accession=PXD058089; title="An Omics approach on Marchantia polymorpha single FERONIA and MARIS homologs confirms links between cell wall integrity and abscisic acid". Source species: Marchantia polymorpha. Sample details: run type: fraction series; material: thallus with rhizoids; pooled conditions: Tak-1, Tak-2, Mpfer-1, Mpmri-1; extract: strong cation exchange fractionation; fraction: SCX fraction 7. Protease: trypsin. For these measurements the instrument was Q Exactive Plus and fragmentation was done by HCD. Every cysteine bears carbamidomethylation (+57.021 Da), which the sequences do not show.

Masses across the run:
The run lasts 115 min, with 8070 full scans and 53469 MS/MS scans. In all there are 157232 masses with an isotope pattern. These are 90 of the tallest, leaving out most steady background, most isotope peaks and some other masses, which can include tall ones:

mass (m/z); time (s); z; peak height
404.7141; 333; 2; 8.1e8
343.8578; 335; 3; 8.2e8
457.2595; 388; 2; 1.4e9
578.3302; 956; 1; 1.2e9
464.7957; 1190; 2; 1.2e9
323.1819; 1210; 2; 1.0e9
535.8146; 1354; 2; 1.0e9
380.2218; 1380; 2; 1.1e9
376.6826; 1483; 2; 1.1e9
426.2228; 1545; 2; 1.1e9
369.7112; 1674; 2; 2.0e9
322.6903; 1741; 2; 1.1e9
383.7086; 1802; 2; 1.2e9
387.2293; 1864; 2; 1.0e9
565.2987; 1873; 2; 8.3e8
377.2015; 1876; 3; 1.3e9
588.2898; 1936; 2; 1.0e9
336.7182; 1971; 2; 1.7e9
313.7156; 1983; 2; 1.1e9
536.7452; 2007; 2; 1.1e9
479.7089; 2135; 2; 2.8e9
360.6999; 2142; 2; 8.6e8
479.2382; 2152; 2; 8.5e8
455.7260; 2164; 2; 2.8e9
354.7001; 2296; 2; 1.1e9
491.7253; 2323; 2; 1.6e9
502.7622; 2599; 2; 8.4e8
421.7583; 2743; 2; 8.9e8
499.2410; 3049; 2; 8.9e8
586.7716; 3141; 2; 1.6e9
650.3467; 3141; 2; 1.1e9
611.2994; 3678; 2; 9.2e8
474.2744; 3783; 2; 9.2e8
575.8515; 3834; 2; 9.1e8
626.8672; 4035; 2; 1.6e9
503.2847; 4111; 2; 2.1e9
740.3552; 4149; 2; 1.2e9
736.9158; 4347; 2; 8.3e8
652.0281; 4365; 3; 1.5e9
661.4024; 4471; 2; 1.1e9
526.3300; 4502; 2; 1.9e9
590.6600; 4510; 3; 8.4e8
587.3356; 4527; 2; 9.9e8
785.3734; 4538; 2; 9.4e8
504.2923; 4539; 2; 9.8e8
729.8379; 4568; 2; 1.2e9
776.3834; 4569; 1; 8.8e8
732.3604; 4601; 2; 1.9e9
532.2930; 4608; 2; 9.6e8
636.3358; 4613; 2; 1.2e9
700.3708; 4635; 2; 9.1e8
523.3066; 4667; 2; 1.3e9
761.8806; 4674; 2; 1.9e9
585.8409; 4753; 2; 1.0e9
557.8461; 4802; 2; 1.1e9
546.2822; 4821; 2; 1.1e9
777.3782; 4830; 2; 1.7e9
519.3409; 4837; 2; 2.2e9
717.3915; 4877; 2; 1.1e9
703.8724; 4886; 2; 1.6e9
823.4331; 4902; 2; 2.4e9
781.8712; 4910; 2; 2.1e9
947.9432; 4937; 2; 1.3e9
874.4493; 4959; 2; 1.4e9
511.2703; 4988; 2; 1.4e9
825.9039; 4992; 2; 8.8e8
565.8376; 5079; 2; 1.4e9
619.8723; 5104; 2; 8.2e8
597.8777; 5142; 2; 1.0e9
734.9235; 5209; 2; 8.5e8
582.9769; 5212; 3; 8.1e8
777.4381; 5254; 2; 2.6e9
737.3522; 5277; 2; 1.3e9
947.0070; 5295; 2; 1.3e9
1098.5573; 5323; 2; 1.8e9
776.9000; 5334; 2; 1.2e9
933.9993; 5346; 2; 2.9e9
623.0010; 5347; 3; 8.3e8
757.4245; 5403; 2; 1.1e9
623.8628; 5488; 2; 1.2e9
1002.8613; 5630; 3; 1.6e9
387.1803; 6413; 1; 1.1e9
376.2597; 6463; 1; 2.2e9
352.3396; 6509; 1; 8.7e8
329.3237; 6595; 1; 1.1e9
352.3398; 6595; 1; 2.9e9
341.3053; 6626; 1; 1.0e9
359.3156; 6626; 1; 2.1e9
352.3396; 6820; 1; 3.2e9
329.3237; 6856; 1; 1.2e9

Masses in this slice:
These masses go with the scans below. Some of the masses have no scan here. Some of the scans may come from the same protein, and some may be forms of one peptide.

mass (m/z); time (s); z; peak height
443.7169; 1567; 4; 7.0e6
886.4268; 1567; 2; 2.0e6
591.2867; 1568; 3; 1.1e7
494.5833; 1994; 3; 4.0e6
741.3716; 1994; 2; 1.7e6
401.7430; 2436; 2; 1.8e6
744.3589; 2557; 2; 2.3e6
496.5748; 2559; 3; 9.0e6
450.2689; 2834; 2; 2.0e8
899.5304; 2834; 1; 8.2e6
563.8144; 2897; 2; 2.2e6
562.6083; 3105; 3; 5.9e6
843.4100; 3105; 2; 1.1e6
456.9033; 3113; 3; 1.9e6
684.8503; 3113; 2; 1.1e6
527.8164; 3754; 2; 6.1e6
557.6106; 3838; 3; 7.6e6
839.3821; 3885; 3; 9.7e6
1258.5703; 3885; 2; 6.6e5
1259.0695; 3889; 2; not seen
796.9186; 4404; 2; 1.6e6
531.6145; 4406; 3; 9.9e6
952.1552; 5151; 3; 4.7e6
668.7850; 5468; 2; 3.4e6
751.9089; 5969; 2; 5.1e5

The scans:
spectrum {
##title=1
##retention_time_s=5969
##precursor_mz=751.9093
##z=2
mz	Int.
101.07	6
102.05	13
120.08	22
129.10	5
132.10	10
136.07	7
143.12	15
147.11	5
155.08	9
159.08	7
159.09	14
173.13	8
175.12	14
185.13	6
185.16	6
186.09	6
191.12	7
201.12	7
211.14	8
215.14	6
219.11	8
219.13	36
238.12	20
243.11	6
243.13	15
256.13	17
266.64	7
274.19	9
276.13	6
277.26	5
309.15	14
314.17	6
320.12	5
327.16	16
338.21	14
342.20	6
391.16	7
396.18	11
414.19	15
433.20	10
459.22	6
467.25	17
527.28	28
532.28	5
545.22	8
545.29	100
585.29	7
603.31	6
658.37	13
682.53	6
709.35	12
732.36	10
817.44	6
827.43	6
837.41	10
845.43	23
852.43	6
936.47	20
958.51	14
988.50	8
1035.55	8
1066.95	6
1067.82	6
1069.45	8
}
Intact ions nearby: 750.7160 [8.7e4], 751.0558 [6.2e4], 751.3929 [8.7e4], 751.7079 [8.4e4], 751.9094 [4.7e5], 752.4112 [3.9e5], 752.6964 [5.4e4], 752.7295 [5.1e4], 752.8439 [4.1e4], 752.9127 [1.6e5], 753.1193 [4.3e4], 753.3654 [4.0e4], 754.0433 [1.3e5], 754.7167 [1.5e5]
Match: AFGDLVELIPGTASL
Probability: 0.99
Protein: Glycosyltransferase (AXG93_900s1010, A0A176W4K2)
Labelled peaks:
  132.10 y1
  219.13 y2
  545.29 y6
  658.37 y7
  219.11 b2
  276.13 b3
  391.16 b4
  603.31 b6
  845.43 b8
  958.51 b9
  201.12 y2-H2O
  527.28 y6-H2O
  827.43 b8-H2O
  191.12 a2
  817.44 a8
  155.08 int(PG)
  159.08 int(GT)
  211.14 int(IP)
  215.14 int(EL-CO)
  238.12 int(PGT-H2O)
  243.13 int(EL)
  256.13 int(PGT)
  320.12 int(FGD)
  327.16 int(PGTA)
  342.20 int(LVE)
  414.19 int(PGTAS)
  102.05 imm E
  120.08 imm F

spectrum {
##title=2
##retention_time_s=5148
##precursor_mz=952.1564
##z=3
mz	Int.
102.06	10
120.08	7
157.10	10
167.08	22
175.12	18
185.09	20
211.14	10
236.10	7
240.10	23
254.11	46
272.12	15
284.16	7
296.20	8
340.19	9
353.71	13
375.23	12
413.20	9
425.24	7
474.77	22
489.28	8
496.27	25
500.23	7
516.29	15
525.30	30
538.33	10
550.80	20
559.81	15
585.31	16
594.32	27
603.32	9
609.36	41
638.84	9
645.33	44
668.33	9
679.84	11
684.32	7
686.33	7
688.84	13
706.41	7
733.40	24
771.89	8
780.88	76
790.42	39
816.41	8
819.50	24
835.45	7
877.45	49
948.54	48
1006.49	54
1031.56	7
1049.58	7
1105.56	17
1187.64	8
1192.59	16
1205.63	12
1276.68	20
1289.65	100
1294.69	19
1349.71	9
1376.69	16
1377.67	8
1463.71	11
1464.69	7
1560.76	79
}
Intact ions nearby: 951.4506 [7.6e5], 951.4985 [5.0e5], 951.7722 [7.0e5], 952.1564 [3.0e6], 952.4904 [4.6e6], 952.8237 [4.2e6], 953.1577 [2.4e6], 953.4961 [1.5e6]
Match: IPVVEAPLETSSAPSSPSVESGPFNSIR
Probability: 0.98
Protein: Phosphatidylinositol-3,4,5-trisphosphate 3-phosphatase (AXG93_369s1460, A0A176VU73)
Labelled peaks:
  175.12 y1
  375.23 y3
  489.28 y4
  733.40 y6
  790.42 y7
  877.45 y8
  1006.49 y9
  1105.56 y10
  1192.59 y11
  1289.65 y12
  645.33 y12++
  1376.69 y13
  688.84 y13++
  1463.71 y14
  1560.76 y15
  780.88 y15++
  211.14 b2
  538.33 b5
  609.36 b6
  706.41 b7
  819.50 b8
  948.54 b9
  1049.58 b10
  1294.69 b13
  679.84 y13-H2O++
  771.89 y15-H2O++
  1205.63 b12-H2O
  1276.68 b13-H2O
  157.10 int(PS-CO)
  167.08 int(PS-H2O)
  185.09 int(PS)
  254.11 int(PSS-H2O)
  272.12 int(PSS)
  284.16 int(PSV)
  296.20 int(PVV)
  340.19 int(PLE)
  413.20 int(PSVE)
  425.24 int(PVVE)
  496.27 int(PVVEA)
  500.23 int(PSVES)
  102.06 imm E
  120.08 imm F

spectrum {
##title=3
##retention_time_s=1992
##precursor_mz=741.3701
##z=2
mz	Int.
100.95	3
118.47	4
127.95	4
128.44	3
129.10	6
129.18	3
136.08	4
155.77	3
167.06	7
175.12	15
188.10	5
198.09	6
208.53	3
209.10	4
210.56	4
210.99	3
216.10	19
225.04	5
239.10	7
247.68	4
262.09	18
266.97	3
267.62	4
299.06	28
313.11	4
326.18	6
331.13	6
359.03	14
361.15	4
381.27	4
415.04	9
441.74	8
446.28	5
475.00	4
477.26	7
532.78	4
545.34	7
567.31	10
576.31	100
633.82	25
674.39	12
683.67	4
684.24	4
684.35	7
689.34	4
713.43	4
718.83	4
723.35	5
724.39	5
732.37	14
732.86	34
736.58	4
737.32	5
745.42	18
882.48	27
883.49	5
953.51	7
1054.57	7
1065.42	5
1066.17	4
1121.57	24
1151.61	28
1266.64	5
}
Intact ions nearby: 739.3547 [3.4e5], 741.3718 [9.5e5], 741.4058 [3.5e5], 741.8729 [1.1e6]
Match: NTDPTAHAEVTAVR
Probability: 0.99
Protein: CMP/dCMP-type deaminase domain-containing protein (MARPO_0083s0045, A0A2R6WJP5)
Labelled peaks:
  175.12 y1
  446.28 y4
  545.34 y5
  674.39 y6
  745.42 y7
  882.48 y8
  441.74 y8++
  953.51 y9
  477.26 y9++
  1054.57 y10
  1151.61 y11
  576.31 y11++
  1266.64 y12
  633.82 y12++
  684.35 y13++
  216.10 b2
  331.13 b3
  737.32 b7
  567.31 y11-H2O++
  198.09 b2-H2O
  313.11 b3-H2O
  188.10 a2
  732.37 parent-H2O++
  732.86 parent-NH3++
  209.10 int(AH)

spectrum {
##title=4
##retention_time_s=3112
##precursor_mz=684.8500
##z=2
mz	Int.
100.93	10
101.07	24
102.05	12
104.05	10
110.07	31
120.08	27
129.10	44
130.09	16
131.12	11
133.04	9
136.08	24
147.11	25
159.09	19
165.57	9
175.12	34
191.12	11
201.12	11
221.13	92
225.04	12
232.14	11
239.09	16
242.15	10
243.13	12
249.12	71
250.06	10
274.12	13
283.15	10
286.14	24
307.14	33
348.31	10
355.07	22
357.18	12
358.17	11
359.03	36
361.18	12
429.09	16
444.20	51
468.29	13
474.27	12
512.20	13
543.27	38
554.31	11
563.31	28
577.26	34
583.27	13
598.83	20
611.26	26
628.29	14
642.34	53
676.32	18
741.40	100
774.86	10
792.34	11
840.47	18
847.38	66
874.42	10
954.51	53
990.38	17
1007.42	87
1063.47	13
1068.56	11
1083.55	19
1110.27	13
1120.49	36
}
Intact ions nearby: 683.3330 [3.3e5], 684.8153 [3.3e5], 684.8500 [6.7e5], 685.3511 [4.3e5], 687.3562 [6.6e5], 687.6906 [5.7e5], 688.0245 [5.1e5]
Match: GDLENVVVVHCK
Probability: 0.99
Protein: Phosphatidylinositol-3,4,5-trisphosphate 3-phosphatase (AXG93_369s1460, A0A176VU73)
Labelled peaks:
  147.11 y1
  307.14 y2
  444.20 y3
  543.27 y4
  642.34 y5
  741.40 y6
  840.47 y7
  954.51 y8
  1083.55 y9
  286.14 b3
  628.29 b6
  129.10 y1-H2O
  130.09 y1-NH3
  512.20 b5-NH3
  611.26 b6-NH3
  102.05 imm E
  110.07 imm H
  133.04 imm C(cam)
Probably co-isolated: TFLCGNVSEEGR, 2+, precursor 684.82. Ions: y1 175.12, y2 232.14, b2 249.12, y3 361.18, y5 577.26, y6 676.32, y8 847.38, y9 1007.42, y10 1120.49

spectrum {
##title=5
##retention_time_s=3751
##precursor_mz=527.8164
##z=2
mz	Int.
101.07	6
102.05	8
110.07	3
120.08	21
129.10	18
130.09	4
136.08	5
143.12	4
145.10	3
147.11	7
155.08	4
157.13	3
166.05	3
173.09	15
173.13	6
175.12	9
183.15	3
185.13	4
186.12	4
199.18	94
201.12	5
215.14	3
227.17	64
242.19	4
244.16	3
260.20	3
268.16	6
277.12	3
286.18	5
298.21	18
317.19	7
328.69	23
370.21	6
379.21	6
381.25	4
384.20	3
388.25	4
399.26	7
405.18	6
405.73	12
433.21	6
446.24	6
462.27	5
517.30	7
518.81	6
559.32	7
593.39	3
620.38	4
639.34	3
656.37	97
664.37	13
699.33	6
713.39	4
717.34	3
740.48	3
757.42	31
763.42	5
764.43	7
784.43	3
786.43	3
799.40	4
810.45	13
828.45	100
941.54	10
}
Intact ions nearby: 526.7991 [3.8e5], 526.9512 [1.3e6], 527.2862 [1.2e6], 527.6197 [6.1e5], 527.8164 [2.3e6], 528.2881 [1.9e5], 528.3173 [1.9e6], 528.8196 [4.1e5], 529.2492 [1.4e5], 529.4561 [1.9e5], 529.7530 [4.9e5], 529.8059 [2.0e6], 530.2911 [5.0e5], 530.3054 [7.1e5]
Match: LLATPLEAAR
Probability: 0.99
Protein: Glycosyltransferase (AXG93_900s1010, A0A176W4K2)
Labelled peaks:
  175.12 y1
  317.19 y3
  446.24 y4
  559.32 y5
  656.37 y6
  328.69 y6++
  757.42 y7
  379.21 y7++
  828.45 y8
  941.54 y9
  227.17 b2
  298.21 b3
  399.26 b4
  639.34 y6-NH3
  370.21 y7-H2O++
  810.45 y8-H2O
  405.73 y8-H2O++
  462.27 y9-H2O++
  381.25 b4-H2O
  199.18 a2
  518.81 parent-H2O++
  145.10 int(AT-CO)
  155.08 int(AT-H2O)
  157.13 int(LA-CO)
  173.09 int(AT)
  185.13 int(LA)
  268.16 int(LAT-H2O)
  286.18 int(LAT)
  102.05 imm E
Probably co-isolated: EAGKTTEVVFEQLK, 3+, precursor 526.95. Ions: y1 147.11, y2 260.20, y3 388.25, y4 517.30, y5 664.37, b7 717.34

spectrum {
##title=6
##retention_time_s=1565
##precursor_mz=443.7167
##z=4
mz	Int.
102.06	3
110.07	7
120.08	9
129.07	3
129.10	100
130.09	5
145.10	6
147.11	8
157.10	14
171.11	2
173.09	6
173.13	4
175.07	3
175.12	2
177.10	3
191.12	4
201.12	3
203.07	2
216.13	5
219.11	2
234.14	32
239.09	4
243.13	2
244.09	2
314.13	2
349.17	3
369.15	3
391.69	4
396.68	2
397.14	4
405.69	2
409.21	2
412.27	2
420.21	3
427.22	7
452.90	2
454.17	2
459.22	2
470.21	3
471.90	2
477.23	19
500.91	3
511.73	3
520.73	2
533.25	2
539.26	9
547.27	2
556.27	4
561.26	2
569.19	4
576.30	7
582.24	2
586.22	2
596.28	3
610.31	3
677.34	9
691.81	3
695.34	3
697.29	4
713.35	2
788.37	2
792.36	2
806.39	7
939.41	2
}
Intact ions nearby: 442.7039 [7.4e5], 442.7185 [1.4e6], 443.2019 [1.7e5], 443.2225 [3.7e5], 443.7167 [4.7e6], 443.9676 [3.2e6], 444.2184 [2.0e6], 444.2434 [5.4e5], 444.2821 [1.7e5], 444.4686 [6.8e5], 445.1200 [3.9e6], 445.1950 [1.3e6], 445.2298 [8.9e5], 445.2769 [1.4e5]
Match: GVDSGHGDKIETVGADSK
Probability: 0.99
Protein: Phosphatidylinositol-3,4,5-trisphosphate 3-phosphatase (AXG93_369s1460, A0A176VU73)
Labelled peaks:
  147.11 y1
  234.14 y2
  349.17 y3
  420.21 y4
  477.23 y5
  576.30 y6
  677.34 y7
  806.39 y8
  610.31 y12++
  452.90 y13+++
  471.90 y14+++
  500.91 y15+++
  539.26 y16+++
  157.10 b2
  130.09 y1-NH3
  216.13 y2-H2O
  459.22 y5-H2O
  788.37 y8-H2O
  129.10 a2
  129.07 int(GA)
  173.13 int(TV-CO)
  175.07 int(DS-CO)
  201.12 int(TV)
  203.07 int(DS)
  243.13 int(IE)
  244.09 int(GAD)
  397.14 int(DSGH)
  102.06 imm E
  110.07 imm H

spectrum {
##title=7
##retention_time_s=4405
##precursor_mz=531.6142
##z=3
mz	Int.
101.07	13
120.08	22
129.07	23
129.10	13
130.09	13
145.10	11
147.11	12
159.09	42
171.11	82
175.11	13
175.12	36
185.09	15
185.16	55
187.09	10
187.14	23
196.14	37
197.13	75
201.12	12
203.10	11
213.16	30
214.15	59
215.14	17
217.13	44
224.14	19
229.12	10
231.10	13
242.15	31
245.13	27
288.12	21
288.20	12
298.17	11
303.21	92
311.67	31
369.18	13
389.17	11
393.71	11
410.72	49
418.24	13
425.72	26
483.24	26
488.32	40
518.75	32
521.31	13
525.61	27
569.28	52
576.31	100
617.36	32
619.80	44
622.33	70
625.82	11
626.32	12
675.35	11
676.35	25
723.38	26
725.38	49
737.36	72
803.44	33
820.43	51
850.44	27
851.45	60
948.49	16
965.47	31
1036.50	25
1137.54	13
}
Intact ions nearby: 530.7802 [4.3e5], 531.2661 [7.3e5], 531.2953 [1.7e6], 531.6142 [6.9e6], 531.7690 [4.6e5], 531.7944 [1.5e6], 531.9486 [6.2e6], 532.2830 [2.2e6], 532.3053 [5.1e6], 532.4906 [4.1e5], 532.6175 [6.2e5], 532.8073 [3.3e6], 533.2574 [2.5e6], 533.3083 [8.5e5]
Match: QILTTADLDGFDKR
Probability: 0.99
Protein: Phosphatidylinositol-3,4,5-trisphosphate 3-phosphatase (AXG93_369s1460, A0A176VU73)
Labelled peaks:
  175.12 y1
  303.21 y2
  418.24 y3
  622.33 y5
  311.67 y5++
  737.36 y6
  369.18 y6++
  850.44 y7
  425.72 y7++
  965.47 y8
  483.24 y8++
  1036.50 y9
  518.75 y9++
  1137.54 y10
  569.28 y10++
  619.80 y11++
  676.35 y12++
  242.15 b2
  224.14 b2-H2O
  725.38 b7-H2O
  101.07 a1
  214.15 a2
  525.61 parent-H2O+++
  175.11 int(TT-CO)
  185.09 int(TT-H2O)
  187.14 int(LT-CO)
  197.13 int(LT-H2O)
  201.12 int(DL-CO)
  203.10 int(TT)
  215.14 int(LT)
  229.12 int(DL)
  288.12 int(TAD)
  389.17 int(TTAD)
  120.08 imm F

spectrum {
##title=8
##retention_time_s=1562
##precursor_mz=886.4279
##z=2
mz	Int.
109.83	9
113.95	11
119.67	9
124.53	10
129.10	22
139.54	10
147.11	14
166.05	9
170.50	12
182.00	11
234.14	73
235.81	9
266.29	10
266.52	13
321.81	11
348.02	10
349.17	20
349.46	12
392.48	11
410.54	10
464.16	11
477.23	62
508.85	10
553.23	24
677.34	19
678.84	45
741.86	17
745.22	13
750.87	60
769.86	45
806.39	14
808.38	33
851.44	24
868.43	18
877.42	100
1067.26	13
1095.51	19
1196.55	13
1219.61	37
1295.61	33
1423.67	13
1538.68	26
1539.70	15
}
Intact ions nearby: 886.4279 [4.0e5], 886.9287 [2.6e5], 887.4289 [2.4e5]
The same neutral mass as scan 6, at another charge and at about the same time. The peaks in common include scan 6's y1, y2, y3, y5, y7 and y8.
Match: GVDSGHGDKIETVGADSK
Probability: 0.99
Protein: Phosphatidylinositol-3,4,5-trisphosphate 3-phosphatase (AXG93_369s1460, A0A176VU73)
Labelled peaks:
  147.11 y1
  234.14 y2
  349.17 y3
  477.23 y5
  677.34 y7
  806.39 y8
  1219.61 y12
  678.84 y13++
  750.87 y15++
  808.38 y16++
  553.23 b6
  1095.51 b11
  1196.55 b12
  1295.61 b13
  1423.67 b15
  769.86 b16++
  741.86 y15-H2O++
  129.10 a2
  877.42 parent-H2O++

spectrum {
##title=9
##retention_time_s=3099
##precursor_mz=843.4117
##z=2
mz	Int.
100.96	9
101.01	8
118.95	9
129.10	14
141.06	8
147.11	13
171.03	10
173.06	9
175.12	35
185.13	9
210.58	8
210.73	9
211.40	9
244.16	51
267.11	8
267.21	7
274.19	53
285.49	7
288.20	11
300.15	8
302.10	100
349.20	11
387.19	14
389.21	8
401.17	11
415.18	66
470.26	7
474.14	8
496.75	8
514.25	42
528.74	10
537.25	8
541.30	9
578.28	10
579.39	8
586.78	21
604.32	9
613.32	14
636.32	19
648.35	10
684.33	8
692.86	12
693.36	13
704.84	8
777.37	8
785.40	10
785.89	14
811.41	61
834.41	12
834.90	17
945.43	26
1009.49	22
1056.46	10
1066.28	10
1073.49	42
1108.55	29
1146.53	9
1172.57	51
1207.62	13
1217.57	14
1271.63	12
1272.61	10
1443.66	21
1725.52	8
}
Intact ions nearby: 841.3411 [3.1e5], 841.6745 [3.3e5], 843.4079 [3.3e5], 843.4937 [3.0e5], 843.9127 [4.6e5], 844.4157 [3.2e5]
Match: DGEIVVQCHNM[Oxidation]VLR
Probability: 0.99
Protein: CMP/dCMP-type deaminase domain-containing protein (MARPO_0083s0045, A0A2R6WJP5)
Labelled peaks:
  175.12 y1
  288.20 y2
  648.35 y5
  785.40 y6
  945.43 y7
  1073.49 y8
  537.25 y8++
  1172.57 y9
  586.78 y9++
  1271.63 y10
  636.32 y10++
  692.86 y11++
  785.89 y13++
  173.06 b2
  302.10 b3
  415.18 b4
  514.25 b5
  613.32 b6
  1009.49 y8-CH4SO
  1056.46 y8-NH3
  528.74 y8-NH3++
  578.28 y9-NH3++
  604.32 y10-CH4SO++
  777.37 y13-NH3++
  387.19 a4
  811.41 parent-CH4SO++
  834.41 parent-H2O++
  834.90 parent-NH3++
  300.15 int(GEI)
  693.36 y11++ 13C

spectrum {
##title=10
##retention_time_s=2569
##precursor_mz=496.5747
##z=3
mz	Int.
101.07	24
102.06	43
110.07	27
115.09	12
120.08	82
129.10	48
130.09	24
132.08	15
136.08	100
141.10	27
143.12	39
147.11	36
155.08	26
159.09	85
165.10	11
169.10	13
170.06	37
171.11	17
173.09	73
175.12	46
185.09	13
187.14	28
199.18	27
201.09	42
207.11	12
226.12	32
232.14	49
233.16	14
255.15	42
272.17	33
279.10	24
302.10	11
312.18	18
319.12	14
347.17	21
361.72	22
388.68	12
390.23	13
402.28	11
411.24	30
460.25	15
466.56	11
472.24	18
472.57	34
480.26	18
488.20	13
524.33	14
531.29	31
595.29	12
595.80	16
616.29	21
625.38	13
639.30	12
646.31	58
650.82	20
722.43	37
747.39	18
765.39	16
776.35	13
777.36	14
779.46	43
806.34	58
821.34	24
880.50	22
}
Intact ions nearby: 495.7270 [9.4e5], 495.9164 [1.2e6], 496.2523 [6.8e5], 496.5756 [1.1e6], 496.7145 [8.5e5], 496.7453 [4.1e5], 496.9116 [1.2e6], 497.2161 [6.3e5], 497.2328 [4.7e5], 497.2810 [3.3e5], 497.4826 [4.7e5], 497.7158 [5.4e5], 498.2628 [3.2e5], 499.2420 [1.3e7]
Match: AEYDETGPTIVHR
Probability: 0.99
Protein: Actin-related protein 7 (Mp_5g20820, A0AAF6BKI7)
Labelled peaks:
  175.12 y1
  312.18 y2
  411.24 y3
  524.33 y4
  625.38 y5
  722.43 y6
  361.72 y6++
  390.23 y7++
  880.50 y8
  201.09 b2
  173.09 a2
  102.06 imm E
  110.07 imm H
  136.08 imm Y

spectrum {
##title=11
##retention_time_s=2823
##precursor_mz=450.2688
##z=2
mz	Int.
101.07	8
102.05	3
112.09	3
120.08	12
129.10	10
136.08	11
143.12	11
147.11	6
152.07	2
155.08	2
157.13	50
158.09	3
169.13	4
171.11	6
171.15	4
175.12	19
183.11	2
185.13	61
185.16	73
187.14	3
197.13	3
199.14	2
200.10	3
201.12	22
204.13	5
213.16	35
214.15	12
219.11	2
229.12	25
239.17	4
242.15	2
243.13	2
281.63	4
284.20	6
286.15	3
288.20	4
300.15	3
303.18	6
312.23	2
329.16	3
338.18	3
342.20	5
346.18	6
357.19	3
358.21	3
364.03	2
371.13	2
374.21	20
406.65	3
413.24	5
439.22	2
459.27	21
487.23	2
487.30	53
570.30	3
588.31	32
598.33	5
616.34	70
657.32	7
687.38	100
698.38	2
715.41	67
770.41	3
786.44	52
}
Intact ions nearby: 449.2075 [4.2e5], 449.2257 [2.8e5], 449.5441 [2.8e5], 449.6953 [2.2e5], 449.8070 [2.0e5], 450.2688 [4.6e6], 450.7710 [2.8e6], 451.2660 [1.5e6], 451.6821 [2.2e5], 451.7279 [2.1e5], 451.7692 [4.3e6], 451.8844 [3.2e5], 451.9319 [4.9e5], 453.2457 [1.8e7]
Match: LAVELAQR
Probability: 0.99
Protein: Glycosyltransferase (AXG93_900s1010, A0A176W4K2)
Labelled peaks:
  175.12 y1
  303.18 y2
  374.21 y3
  487.30 y4
  616.34 y5
  715.41 y6
  358.21 y6++
  786.44 y7
  185.13 b2
  284.20 b3
  413.24 b4
  158.09 y1-NH3
  286.15 y2-NH3
  357.19 y3-NH3
  598.33 y5-H2O
  698.38 y6-NH3
  157.13 a2
  143.12 int(AV-CO)
  171.11 int(AV)
  200.10 int(AQ)
  201.12 int(VE-CO)
  229.12 int(VE)
  243.13 int(EL)
  300.15 int(AVE)
  342.20 int(VEL)
  101.07 imm Q
  102.05 imm E
  112.09 imm R-NH3

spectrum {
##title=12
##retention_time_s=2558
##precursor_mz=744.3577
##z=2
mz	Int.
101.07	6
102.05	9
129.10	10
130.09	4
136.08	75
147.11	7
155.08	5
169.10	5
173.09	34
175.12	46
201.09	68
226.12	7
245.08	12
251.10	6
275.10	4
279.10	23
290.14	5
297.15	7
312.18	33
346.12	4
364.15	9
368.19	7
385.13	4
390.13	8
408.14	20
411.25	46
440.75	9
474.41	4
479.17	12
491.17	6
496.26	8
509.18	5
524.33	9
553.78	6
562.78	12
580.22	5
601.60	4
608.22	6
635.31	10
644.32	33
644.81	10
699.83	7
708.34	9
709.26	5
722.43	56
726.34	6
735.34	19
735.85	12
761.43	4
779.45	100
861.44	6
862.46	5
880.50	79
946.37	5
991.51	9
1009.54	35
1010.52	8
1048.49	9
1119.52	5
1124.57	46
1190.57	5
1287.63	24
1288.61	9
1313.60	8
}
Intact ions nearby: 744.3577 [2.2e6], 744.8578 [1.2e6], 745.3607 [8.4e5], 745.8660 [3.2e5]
The same neutral mass as scan 10, in a different charge state and at about the same time. The peaks in common include scan 10's b2, y1, y2, y3, y4, y6 and y8.
Match: AEYDETGPTIVHR
Probability: 0.99
Protein: Actin-related protein 7 (Mp_5g20820, A0AAF6BKI7)
Labelled peaks:
  175.12 y1
  312.18 y2
  411.25 y3
  524.33 y4
  722.43 y6
  779.45 y7
  880.50 y8
  440.75 y8++
  1009.54 y9
  1124.57 y10
  562.78 y10++
  1287.63 y11
  644.32 y11++
  201.09 b2
  364.15 b3
  479.17 b4
  608.22 b5
  709.26 b6
  1313.60 b12
  496.26 y9-H2O++
  553.78 y10-H2O++
  635.31 y11-H2O++
  699.83 y12-H2O++
  946.37 b9-H2O
  173.09 a2
  735.85 parent-NH3++
  155.08 int(GP)
  245.08 int(DE)
  251.10 int(YD-CO)
  279.10 int(YD)
  346.12 int(DET)
  390.13 int(EYD-H2O)
  408.14 int(EYD)
  509.18 int(YDET)
  102.05 imm E
  136.08 imm Y

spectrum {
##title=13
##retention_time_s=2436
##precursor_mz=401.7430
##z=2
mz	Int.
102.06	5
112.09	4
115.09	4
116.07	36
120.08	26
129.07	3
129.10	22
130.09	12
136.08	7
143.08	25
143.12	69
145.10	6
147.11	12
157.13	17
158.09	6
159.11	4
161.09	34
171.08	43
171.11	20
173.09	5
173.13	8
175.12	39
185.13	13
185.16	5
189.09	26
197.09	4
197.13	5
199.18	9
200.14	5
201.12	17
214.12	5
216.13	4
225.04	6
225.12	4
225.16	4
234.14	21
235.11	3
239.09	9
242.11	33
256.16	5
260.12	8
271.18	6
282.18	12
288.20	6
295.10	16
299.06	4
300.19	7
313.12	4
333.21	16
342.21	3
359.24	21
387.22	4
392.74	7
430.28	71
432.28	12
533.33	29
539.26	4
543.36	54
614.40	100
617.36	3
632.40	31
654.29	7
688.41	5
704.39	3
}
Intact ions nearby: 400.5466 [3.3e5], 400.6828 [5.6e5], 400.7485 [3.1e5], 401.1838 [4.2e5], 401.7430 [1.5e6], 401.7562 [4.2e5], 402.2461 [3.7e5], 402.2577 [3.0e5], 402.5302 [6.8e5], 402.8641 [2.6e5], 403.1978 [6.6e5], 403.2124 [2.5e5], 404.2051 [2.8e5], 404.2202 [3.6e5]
Match: STALAALR
Probability: 0.99
Protein: Chromo domain-containing protein (AXG93_412s1040, A0A176VQH2)
Labelled peaks:
  175.12 y1
  288.20 y2
  359.24 y3
  430.28 y4
  543.36 y5
  614.40 y6
  189.09 b2
  260.12 b3
  158.09 y1-NH3
  271.18 y2-NH3
  342.21 y3-NH3
  171.08 b2-H2O
  242.11 b3-H2O
  161.09 a2
  392.74 parent-H2O++
  115.09 int(AA-CO)
  143.08 int(AA)
  145.10 int(TA-CO)
  157.13 int(AL-CO)
  173.09 int(TA)
  185.13 int(AL)
  256.16 int(ALA)
  112.09 imm R-NH3

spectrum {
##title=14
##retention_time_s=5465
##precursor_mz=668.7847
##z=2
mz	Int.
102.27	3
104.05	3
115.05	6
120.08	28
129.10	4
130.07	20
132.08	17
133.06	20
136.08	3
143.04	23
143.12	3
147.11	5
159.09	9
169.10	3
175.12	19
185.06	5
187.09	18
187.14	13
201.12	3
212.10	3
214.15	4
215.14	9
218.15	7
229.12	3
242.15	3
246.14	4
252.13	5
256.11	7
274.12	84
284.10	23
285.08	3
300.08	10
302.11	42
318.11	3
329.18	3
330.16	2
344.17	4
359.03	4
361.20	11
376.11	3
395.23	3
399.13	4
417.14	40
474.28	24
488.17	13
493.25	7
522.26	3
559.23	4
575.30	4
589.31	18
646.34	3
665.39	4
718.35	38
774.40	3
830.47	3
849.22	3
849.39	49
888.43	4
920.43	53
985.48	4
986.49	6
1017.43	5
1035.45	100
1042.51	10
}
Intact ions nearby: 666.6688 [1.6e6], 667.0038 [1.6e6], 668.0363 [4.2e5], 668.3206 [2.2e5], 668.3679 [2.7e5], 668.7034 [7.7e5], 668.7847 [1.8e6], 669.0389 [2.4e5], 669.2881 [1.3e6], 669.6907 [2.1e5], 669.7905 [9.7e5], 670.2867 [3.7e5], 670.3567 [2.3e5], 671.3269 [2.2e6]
Match: DWDAMEDLWR
Probability: 0.99
Protein: Actin-related protein 7 (Mp_5g20820, A0AAF6BKI7)
Labelled peaks:
  175.12 y1
  361.20 y2
  474.28 y3
  589.31 y4
  718.35 y5
  849.39 y6
  920.43 y7
  1035.45 y8
  302.11 b2
  417.14 b3
  488.17 b4
  344.17 y2-NH3
  284.10 b2-H2O
  399.13 b3-H2O
  274.12 a2
  201.12 int(DL-CO)
  229.12 int(DL)
  318.11 int(DAM)
  376.11 int(MED)
  104.05 imm M
  159.09 imm W

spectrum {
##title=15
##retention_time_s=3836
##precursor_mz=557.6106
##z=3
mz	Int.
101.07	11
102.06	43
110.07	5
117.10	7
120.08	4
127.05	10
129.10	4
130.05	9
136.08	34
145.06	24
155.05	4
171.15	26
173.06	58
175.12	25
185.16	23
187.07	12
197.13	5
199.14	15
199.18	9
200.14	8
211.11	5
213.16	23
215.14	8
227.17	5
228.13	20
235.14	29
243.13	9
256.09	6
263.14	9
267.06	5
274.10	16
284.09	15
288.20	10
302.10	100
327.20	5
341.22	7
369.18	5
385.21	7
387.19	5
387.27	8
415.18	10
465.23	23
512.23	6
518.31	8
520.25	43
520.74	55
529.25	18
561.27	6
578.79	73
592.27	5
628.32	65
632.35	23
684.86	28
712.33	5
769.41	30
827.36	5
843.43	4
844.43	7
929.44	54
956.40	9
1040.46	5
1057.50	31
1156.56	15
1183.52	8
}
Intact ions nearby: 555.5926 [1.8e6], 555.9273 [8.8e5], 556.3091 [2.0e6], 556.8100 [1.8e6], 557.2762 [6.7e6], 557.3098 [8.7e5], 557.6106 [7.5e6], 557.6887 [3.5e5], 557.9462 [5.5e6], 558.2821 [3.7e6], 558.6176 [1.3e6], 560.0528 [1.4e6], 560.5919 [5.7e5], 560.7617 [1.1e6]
Match: DGEIVVQCHNMVLR at M+1
Probability: 0.99
Protein: CMP/dCMP-type deaminase domain-containing protein (MARPO_0083s0045, A0A2R6WJP5)
Labelled peaks:
  175.12 y1
  288.20 y2
  387.27 y3
  518.31 y4
  632.35 y5
  769.41 y6
  385.21 y6++
  929.44 y7
  465.23 y7++
  1057.50 y8
  529.25 y8++
  1156.56 y9
  578.79 y9++
  628.32 y10++
  684.86 y11++
  173.06 b2
  302.10 b3
  415.18 b4
  520.74 y8-NH3++
  155.05 b2-H2O
  284.09 b3-H2O
  145.06 a2
  274.10 a3
  387.19 a4
  171.15 int(VV-CO)
  185.16 int(IV-CO)
  187.07 int(GE)
  199.14 int(VV)
  200.14 int(VQ-CO)
  213.16 int(IV)
  215.14 int(EI-CO)
  228.13 int(VQ)
  243.13 int(EI)
  327.20 int(VVQ)
  101.07 imm Q
  102.06 imm E
  110.07 imm H

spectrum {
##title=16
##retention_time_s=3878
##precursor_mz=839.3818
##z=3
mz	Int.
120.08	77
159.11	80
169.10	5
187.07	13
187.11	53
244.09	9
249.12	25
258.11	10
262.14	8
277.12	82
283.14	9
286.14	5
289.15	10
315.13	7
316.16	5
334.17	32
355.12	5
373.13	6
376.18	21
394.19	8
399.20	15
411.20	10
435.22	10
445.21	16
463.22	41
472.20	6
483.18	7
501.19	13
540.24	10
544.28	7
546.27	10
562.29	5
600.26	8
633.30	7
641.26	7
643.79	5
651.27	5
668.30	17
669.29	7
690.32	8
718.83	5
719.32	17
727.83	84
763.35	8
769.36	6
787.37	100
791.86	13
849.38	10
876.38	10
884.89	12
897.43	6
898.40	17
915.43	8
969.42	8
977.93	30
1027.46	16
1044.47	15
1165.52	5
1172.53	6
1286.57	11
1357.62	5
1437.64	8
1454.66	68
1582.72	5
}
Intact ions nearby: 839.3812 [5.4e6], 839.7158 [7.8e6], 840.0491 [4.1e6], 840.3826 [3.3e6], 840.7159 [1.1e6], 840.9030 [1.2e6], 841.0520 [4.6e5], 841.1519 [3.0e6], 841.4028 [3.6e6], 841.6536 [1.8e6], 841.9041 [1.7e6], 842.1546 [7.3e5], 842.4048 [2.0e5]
Match: SVFEVGEADGAPANQEQPGSFHDK
Probability: 0.99
Protein: Phosphatidylinositol-3,4,5-trisphosphate 3-phosphatase (AXG93_369s1460, A0A176VU73)
Labelled peaks:
  262.14 y2
  399.20 y3
  546.27 y4
  633.30 y5
  690.32 y6
  787.37 y7
  394.19 y7++
  915.43 y8
  1044.47 y9
  1172.53 y10
  1286.57 y11
  643.79 y11++
  1357.62 y12
  1454.66 y13
  727.83 y13++
  763.35 y14++
  1582.72 y15
  791.86 y15++
  849.38 y16++
  884.89 y17++
  977.93 y19++
  1027.46 y20++
  1165.52 y22++
  187.11 b2
  334.17 b3
  463.22 b4
  769.36 y7-H2O
  897.43 y8-H2O
  898.40 y8-NH3
  1437.64 y13-NH3
  718.83 y13-H2O++
  719.32 y13-NH3++
  876.38 y17-NH3++
  969.42 y19-NH3++
  169.10 b2-H2O
  316.16 b3-H2O
  445.21 b4-H2O
  544.28 b5-H2O
  159.11 a2
  435.22 a4
  187.07 int(GE)
  244.09 int(ADG)
  249.12 int(FE-CO)
  258.11 int(QE)
  277.12 int(FE)
  283.14 int(PAN)
  286.14 int(EVG)
  315.13 int(ADGA)
  373.13 int(GEAD)
  376.18 int(VFE)
  411.20 int(PANQ)
  540.24 int(PANQE)
  641.26 int(PGSFHD)
  668.30 int(PANQEQ)
  120.08 imm F

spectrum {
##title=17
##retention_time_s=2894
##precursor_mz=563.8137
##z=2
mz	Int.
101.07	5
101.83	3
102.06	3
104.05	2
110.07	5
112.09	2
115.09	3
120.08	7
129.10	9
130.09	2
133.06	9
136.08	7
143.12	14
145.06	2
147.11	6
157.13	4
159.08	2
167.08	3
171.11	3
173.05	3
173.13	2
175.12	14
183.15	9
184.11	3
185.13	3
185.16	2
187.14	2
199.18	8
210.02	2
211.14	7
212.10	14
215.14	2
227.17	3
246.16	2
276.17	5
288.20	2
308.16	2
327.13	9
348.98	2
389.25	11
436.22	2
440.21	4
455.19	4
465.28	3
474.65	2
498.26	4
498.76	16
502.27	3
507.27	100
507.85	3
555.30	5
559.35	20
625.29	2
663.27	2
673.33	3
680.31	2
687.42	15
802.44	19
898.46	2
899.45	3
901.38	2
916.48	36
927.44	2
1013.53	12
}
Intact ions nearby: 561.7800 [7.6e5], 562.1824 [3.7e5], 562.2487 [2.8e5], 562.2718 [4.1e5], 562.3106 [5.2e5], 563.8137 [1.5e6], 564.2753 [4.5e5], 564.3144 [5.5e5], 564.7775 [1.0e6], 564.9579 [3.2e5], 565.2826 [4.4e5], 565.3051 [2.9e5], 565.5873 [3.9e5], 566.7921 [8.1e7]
Match: LPNDQGIITR
Probability: 0.99
Protein: Glycosyltransferase (AXG93_900s1010, A0A176W4K2)
Labelled peaks:
  175.12 y1
  276.17 y2
  389.25 y3
  559.35 y5
  687.42 y6
  802.44 y7
  916.48 y8
  1013.53 y9
  507.27 y9++
  211.14 b2
  440.21 b4
  625.29 b6
  899.45 y8-NH3
  498.26 y9-H2O++
  498.76 y9-NH3++
  308.16 b3-NH3
  183.15 a2
  555.30 parent-NH3++
  143.12 int(GI-CO)
  171.11 int(GI)
  184.11 int(PN-CO)
  187.14 int(IT-CO)
  199.18 int(II-CO)
  212.10 int(PN)
  215.14 int(IT)
  227.17 int(II)
  327.13 int(PND)
  455.19 int(PNDQ)
  101.07 imm Q
  112.09 imm R-NH3

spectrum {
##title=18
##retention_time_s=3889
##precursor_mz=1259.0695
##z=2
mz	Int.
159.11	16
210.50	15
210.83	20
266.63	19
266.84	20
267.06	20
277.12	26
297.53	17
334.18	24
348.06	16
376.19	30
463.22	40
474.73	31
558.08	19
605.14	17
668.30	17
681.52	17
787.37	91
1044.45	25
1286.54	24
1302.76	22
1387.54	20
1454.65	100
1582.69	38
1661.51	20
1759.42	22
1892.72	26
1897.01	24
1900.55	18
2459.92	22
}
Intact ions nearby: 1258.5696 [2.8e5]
Match: SVFEVGEADGAPANQEQPGSFHDK at M+1
Probability: 0.60
Protein: Phosphatidylinositol-3,4,5-trisphosphate 3-phosphatase (AXG93_369s1460, A0A176VU73), if the peptide is right
Labelled peaks:
  787.37 y7
  1454.65 y13
  334.18 b3
  463.22 b4
  1044.45 b11-H2O
  159.11 a2
  376.19 int(VFE)
  668.30 int(PANQEQ)

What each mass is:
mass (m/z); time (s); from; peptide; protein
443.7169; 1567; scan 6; GVDSGHGDKIETVGADSK; Phosphatidylinositol-3,4,5-trisphosphate 3-phosphatase (A0A176VU73)
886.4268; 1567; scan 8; GVDSGHGDKIETVGADSK; Phosphatidylinositol-3,4,5-trisphosphate 3-phosphatase (A0A176VU73)
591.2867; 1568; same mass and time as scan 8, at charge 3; GVDSGHGDKIETVGADSK; Phosphatidylinositol-3,4,5-trisphosphate 3-phosphatase (A0A176VU73)
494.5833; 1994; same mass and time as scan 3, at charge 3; NTDPTAHAEVTAVR; CMP/dCMP-type deaminase domain-containing protein (A0A2R6WJP5)
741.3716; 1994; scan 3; NTDPTAHAEVTAVR; CMP/dCMP-type deaminase domain-containing protein (A0A2R6WJP5)
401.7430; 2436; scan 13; STALAALR; Chromo domain-containing protein (A0A176VQH2)
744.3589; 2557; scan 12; AEYDETGPTIVHR; Actin-related protein 7 (A0AAF6BKI7)
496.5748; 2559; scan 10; AEYDETGPTIVHR; Actin-related protein 7 (A0AAF6BKI7)
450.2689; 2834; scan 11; LAVELAQR; Glycosyltransferase (A0A176W4K2)
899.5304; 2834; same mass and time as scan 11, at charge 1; LAVELAQR; Glycosyltransferase (A0A176W4K2)
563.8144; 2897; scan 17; LPNDQGIITR; Glycosyltransferase (A0A176W4K2)
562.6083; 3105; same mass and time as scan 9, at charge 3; DGEIVVQCHNM[Oxidation]VLR; CMP/dCMP-type deaminase domain-containing protein (A0A2R6WJP5)
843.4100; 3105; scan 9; DGEIVVQCHNM[Oxidation]VLR; CMP/dCMP-type deaminase domain-containing protein (A0A2R6WJP5)
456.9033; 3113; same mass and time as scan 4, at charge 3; GDLENVVVVHCK; Phosphatidylinositol-3,4,5-trisphosphate 3-phosphatase (A0A176VU73)
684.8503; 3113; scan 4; GDLENVVVVHCK; Phosphatidylinositol-3,4,5-trisphosphate 3-phosphatase (A0A176VU73)
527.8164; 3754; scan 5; LLATPLEAAR; Glycosyltransferase (A0A176W4K2)
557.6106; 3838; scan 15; DGEIVVQCHNMVLR at M+1; CMP/dCMP-type deaminase domain-containing protein (A0A2R6WJP5)
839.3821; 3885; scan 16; SVFEVGEADGAPANQEQPGSFHDK; Phosphatidylinositol-3,4,5-trisphosphate 3-phosphatase (A0A176VU73)
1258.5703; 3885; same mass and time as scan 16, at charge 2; SVFEVGEADGAPANQEQPGSFHDK; Phosphatidylinositol-3,4,5-trisphosphate 3-phosphatase (A0A176VU73)
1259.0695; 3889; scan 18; SVFEVGEADGAPANQEQPGSFHDK at M+1 (uncertain); Phosphatidylinositol-3,4,5-trisphosphate 3-phosphatase (A0A176VU73), if the peptide is right
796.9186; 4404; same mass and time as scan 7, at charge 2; QILTTADLDGFDKR; Phosphatidylinositol-3,4,5-trisphosphate 3-phosphatase (A0A176VU73)
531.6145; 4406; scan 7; QILTTADLDGFDKR; Phosphatidylinositol-3,4,5-trisphosphate 3-phosphatase (A0A176VU73)
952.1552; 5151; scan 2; IPVVEAPLETSSAPSSPSVESGPFNSIR; Phosphatidylinositol-3,4,5-trisphosphate 3-phosphatase (A0A176VU73)
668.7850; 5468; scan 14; DWDAMEDLWR; Actin-related protein 7 (A0AAF6BKI7)
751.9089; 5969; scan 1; AFGDLVELIPGTASL; Glycosyltransferase (A0A176W4K2)

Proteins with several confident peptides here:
- Scans 1, 5, 11 and 17: 4 peptides of Glycosyltransferase (AXG93_900s1010, A0A176W4K2). These scans cover residues 68-75, 160-169, 438-447 and 528-542 of its 542 residues.
- Scans 2, 4, 6, 7, 8 and 16: 5 peptides of Phosphatidylinositol-3,4,5-trisphosphate 3-phosphatase (AXG93_369s1460, A0A176VU73). These scans cover residues 116-143, 278-289, 454-467, 655-678 and 687-704 of its 746 residues. Scan 18 may belong here too.
- Scans 3, 9 and 15: 2 peptides of CMP/dCMP-type deaminase domain-containing protein (MARPO_0083s0045, A0A2R6WJP5). These scans cover residues 56-83 of its 181 residues.
- Scans 10, 12 and 14: 2 peptides of Actin-related protein 7 (Mp_5g20820, A0AAF6BKI7). These scans cover residues 64-73 and 350-362 of its 365 residues.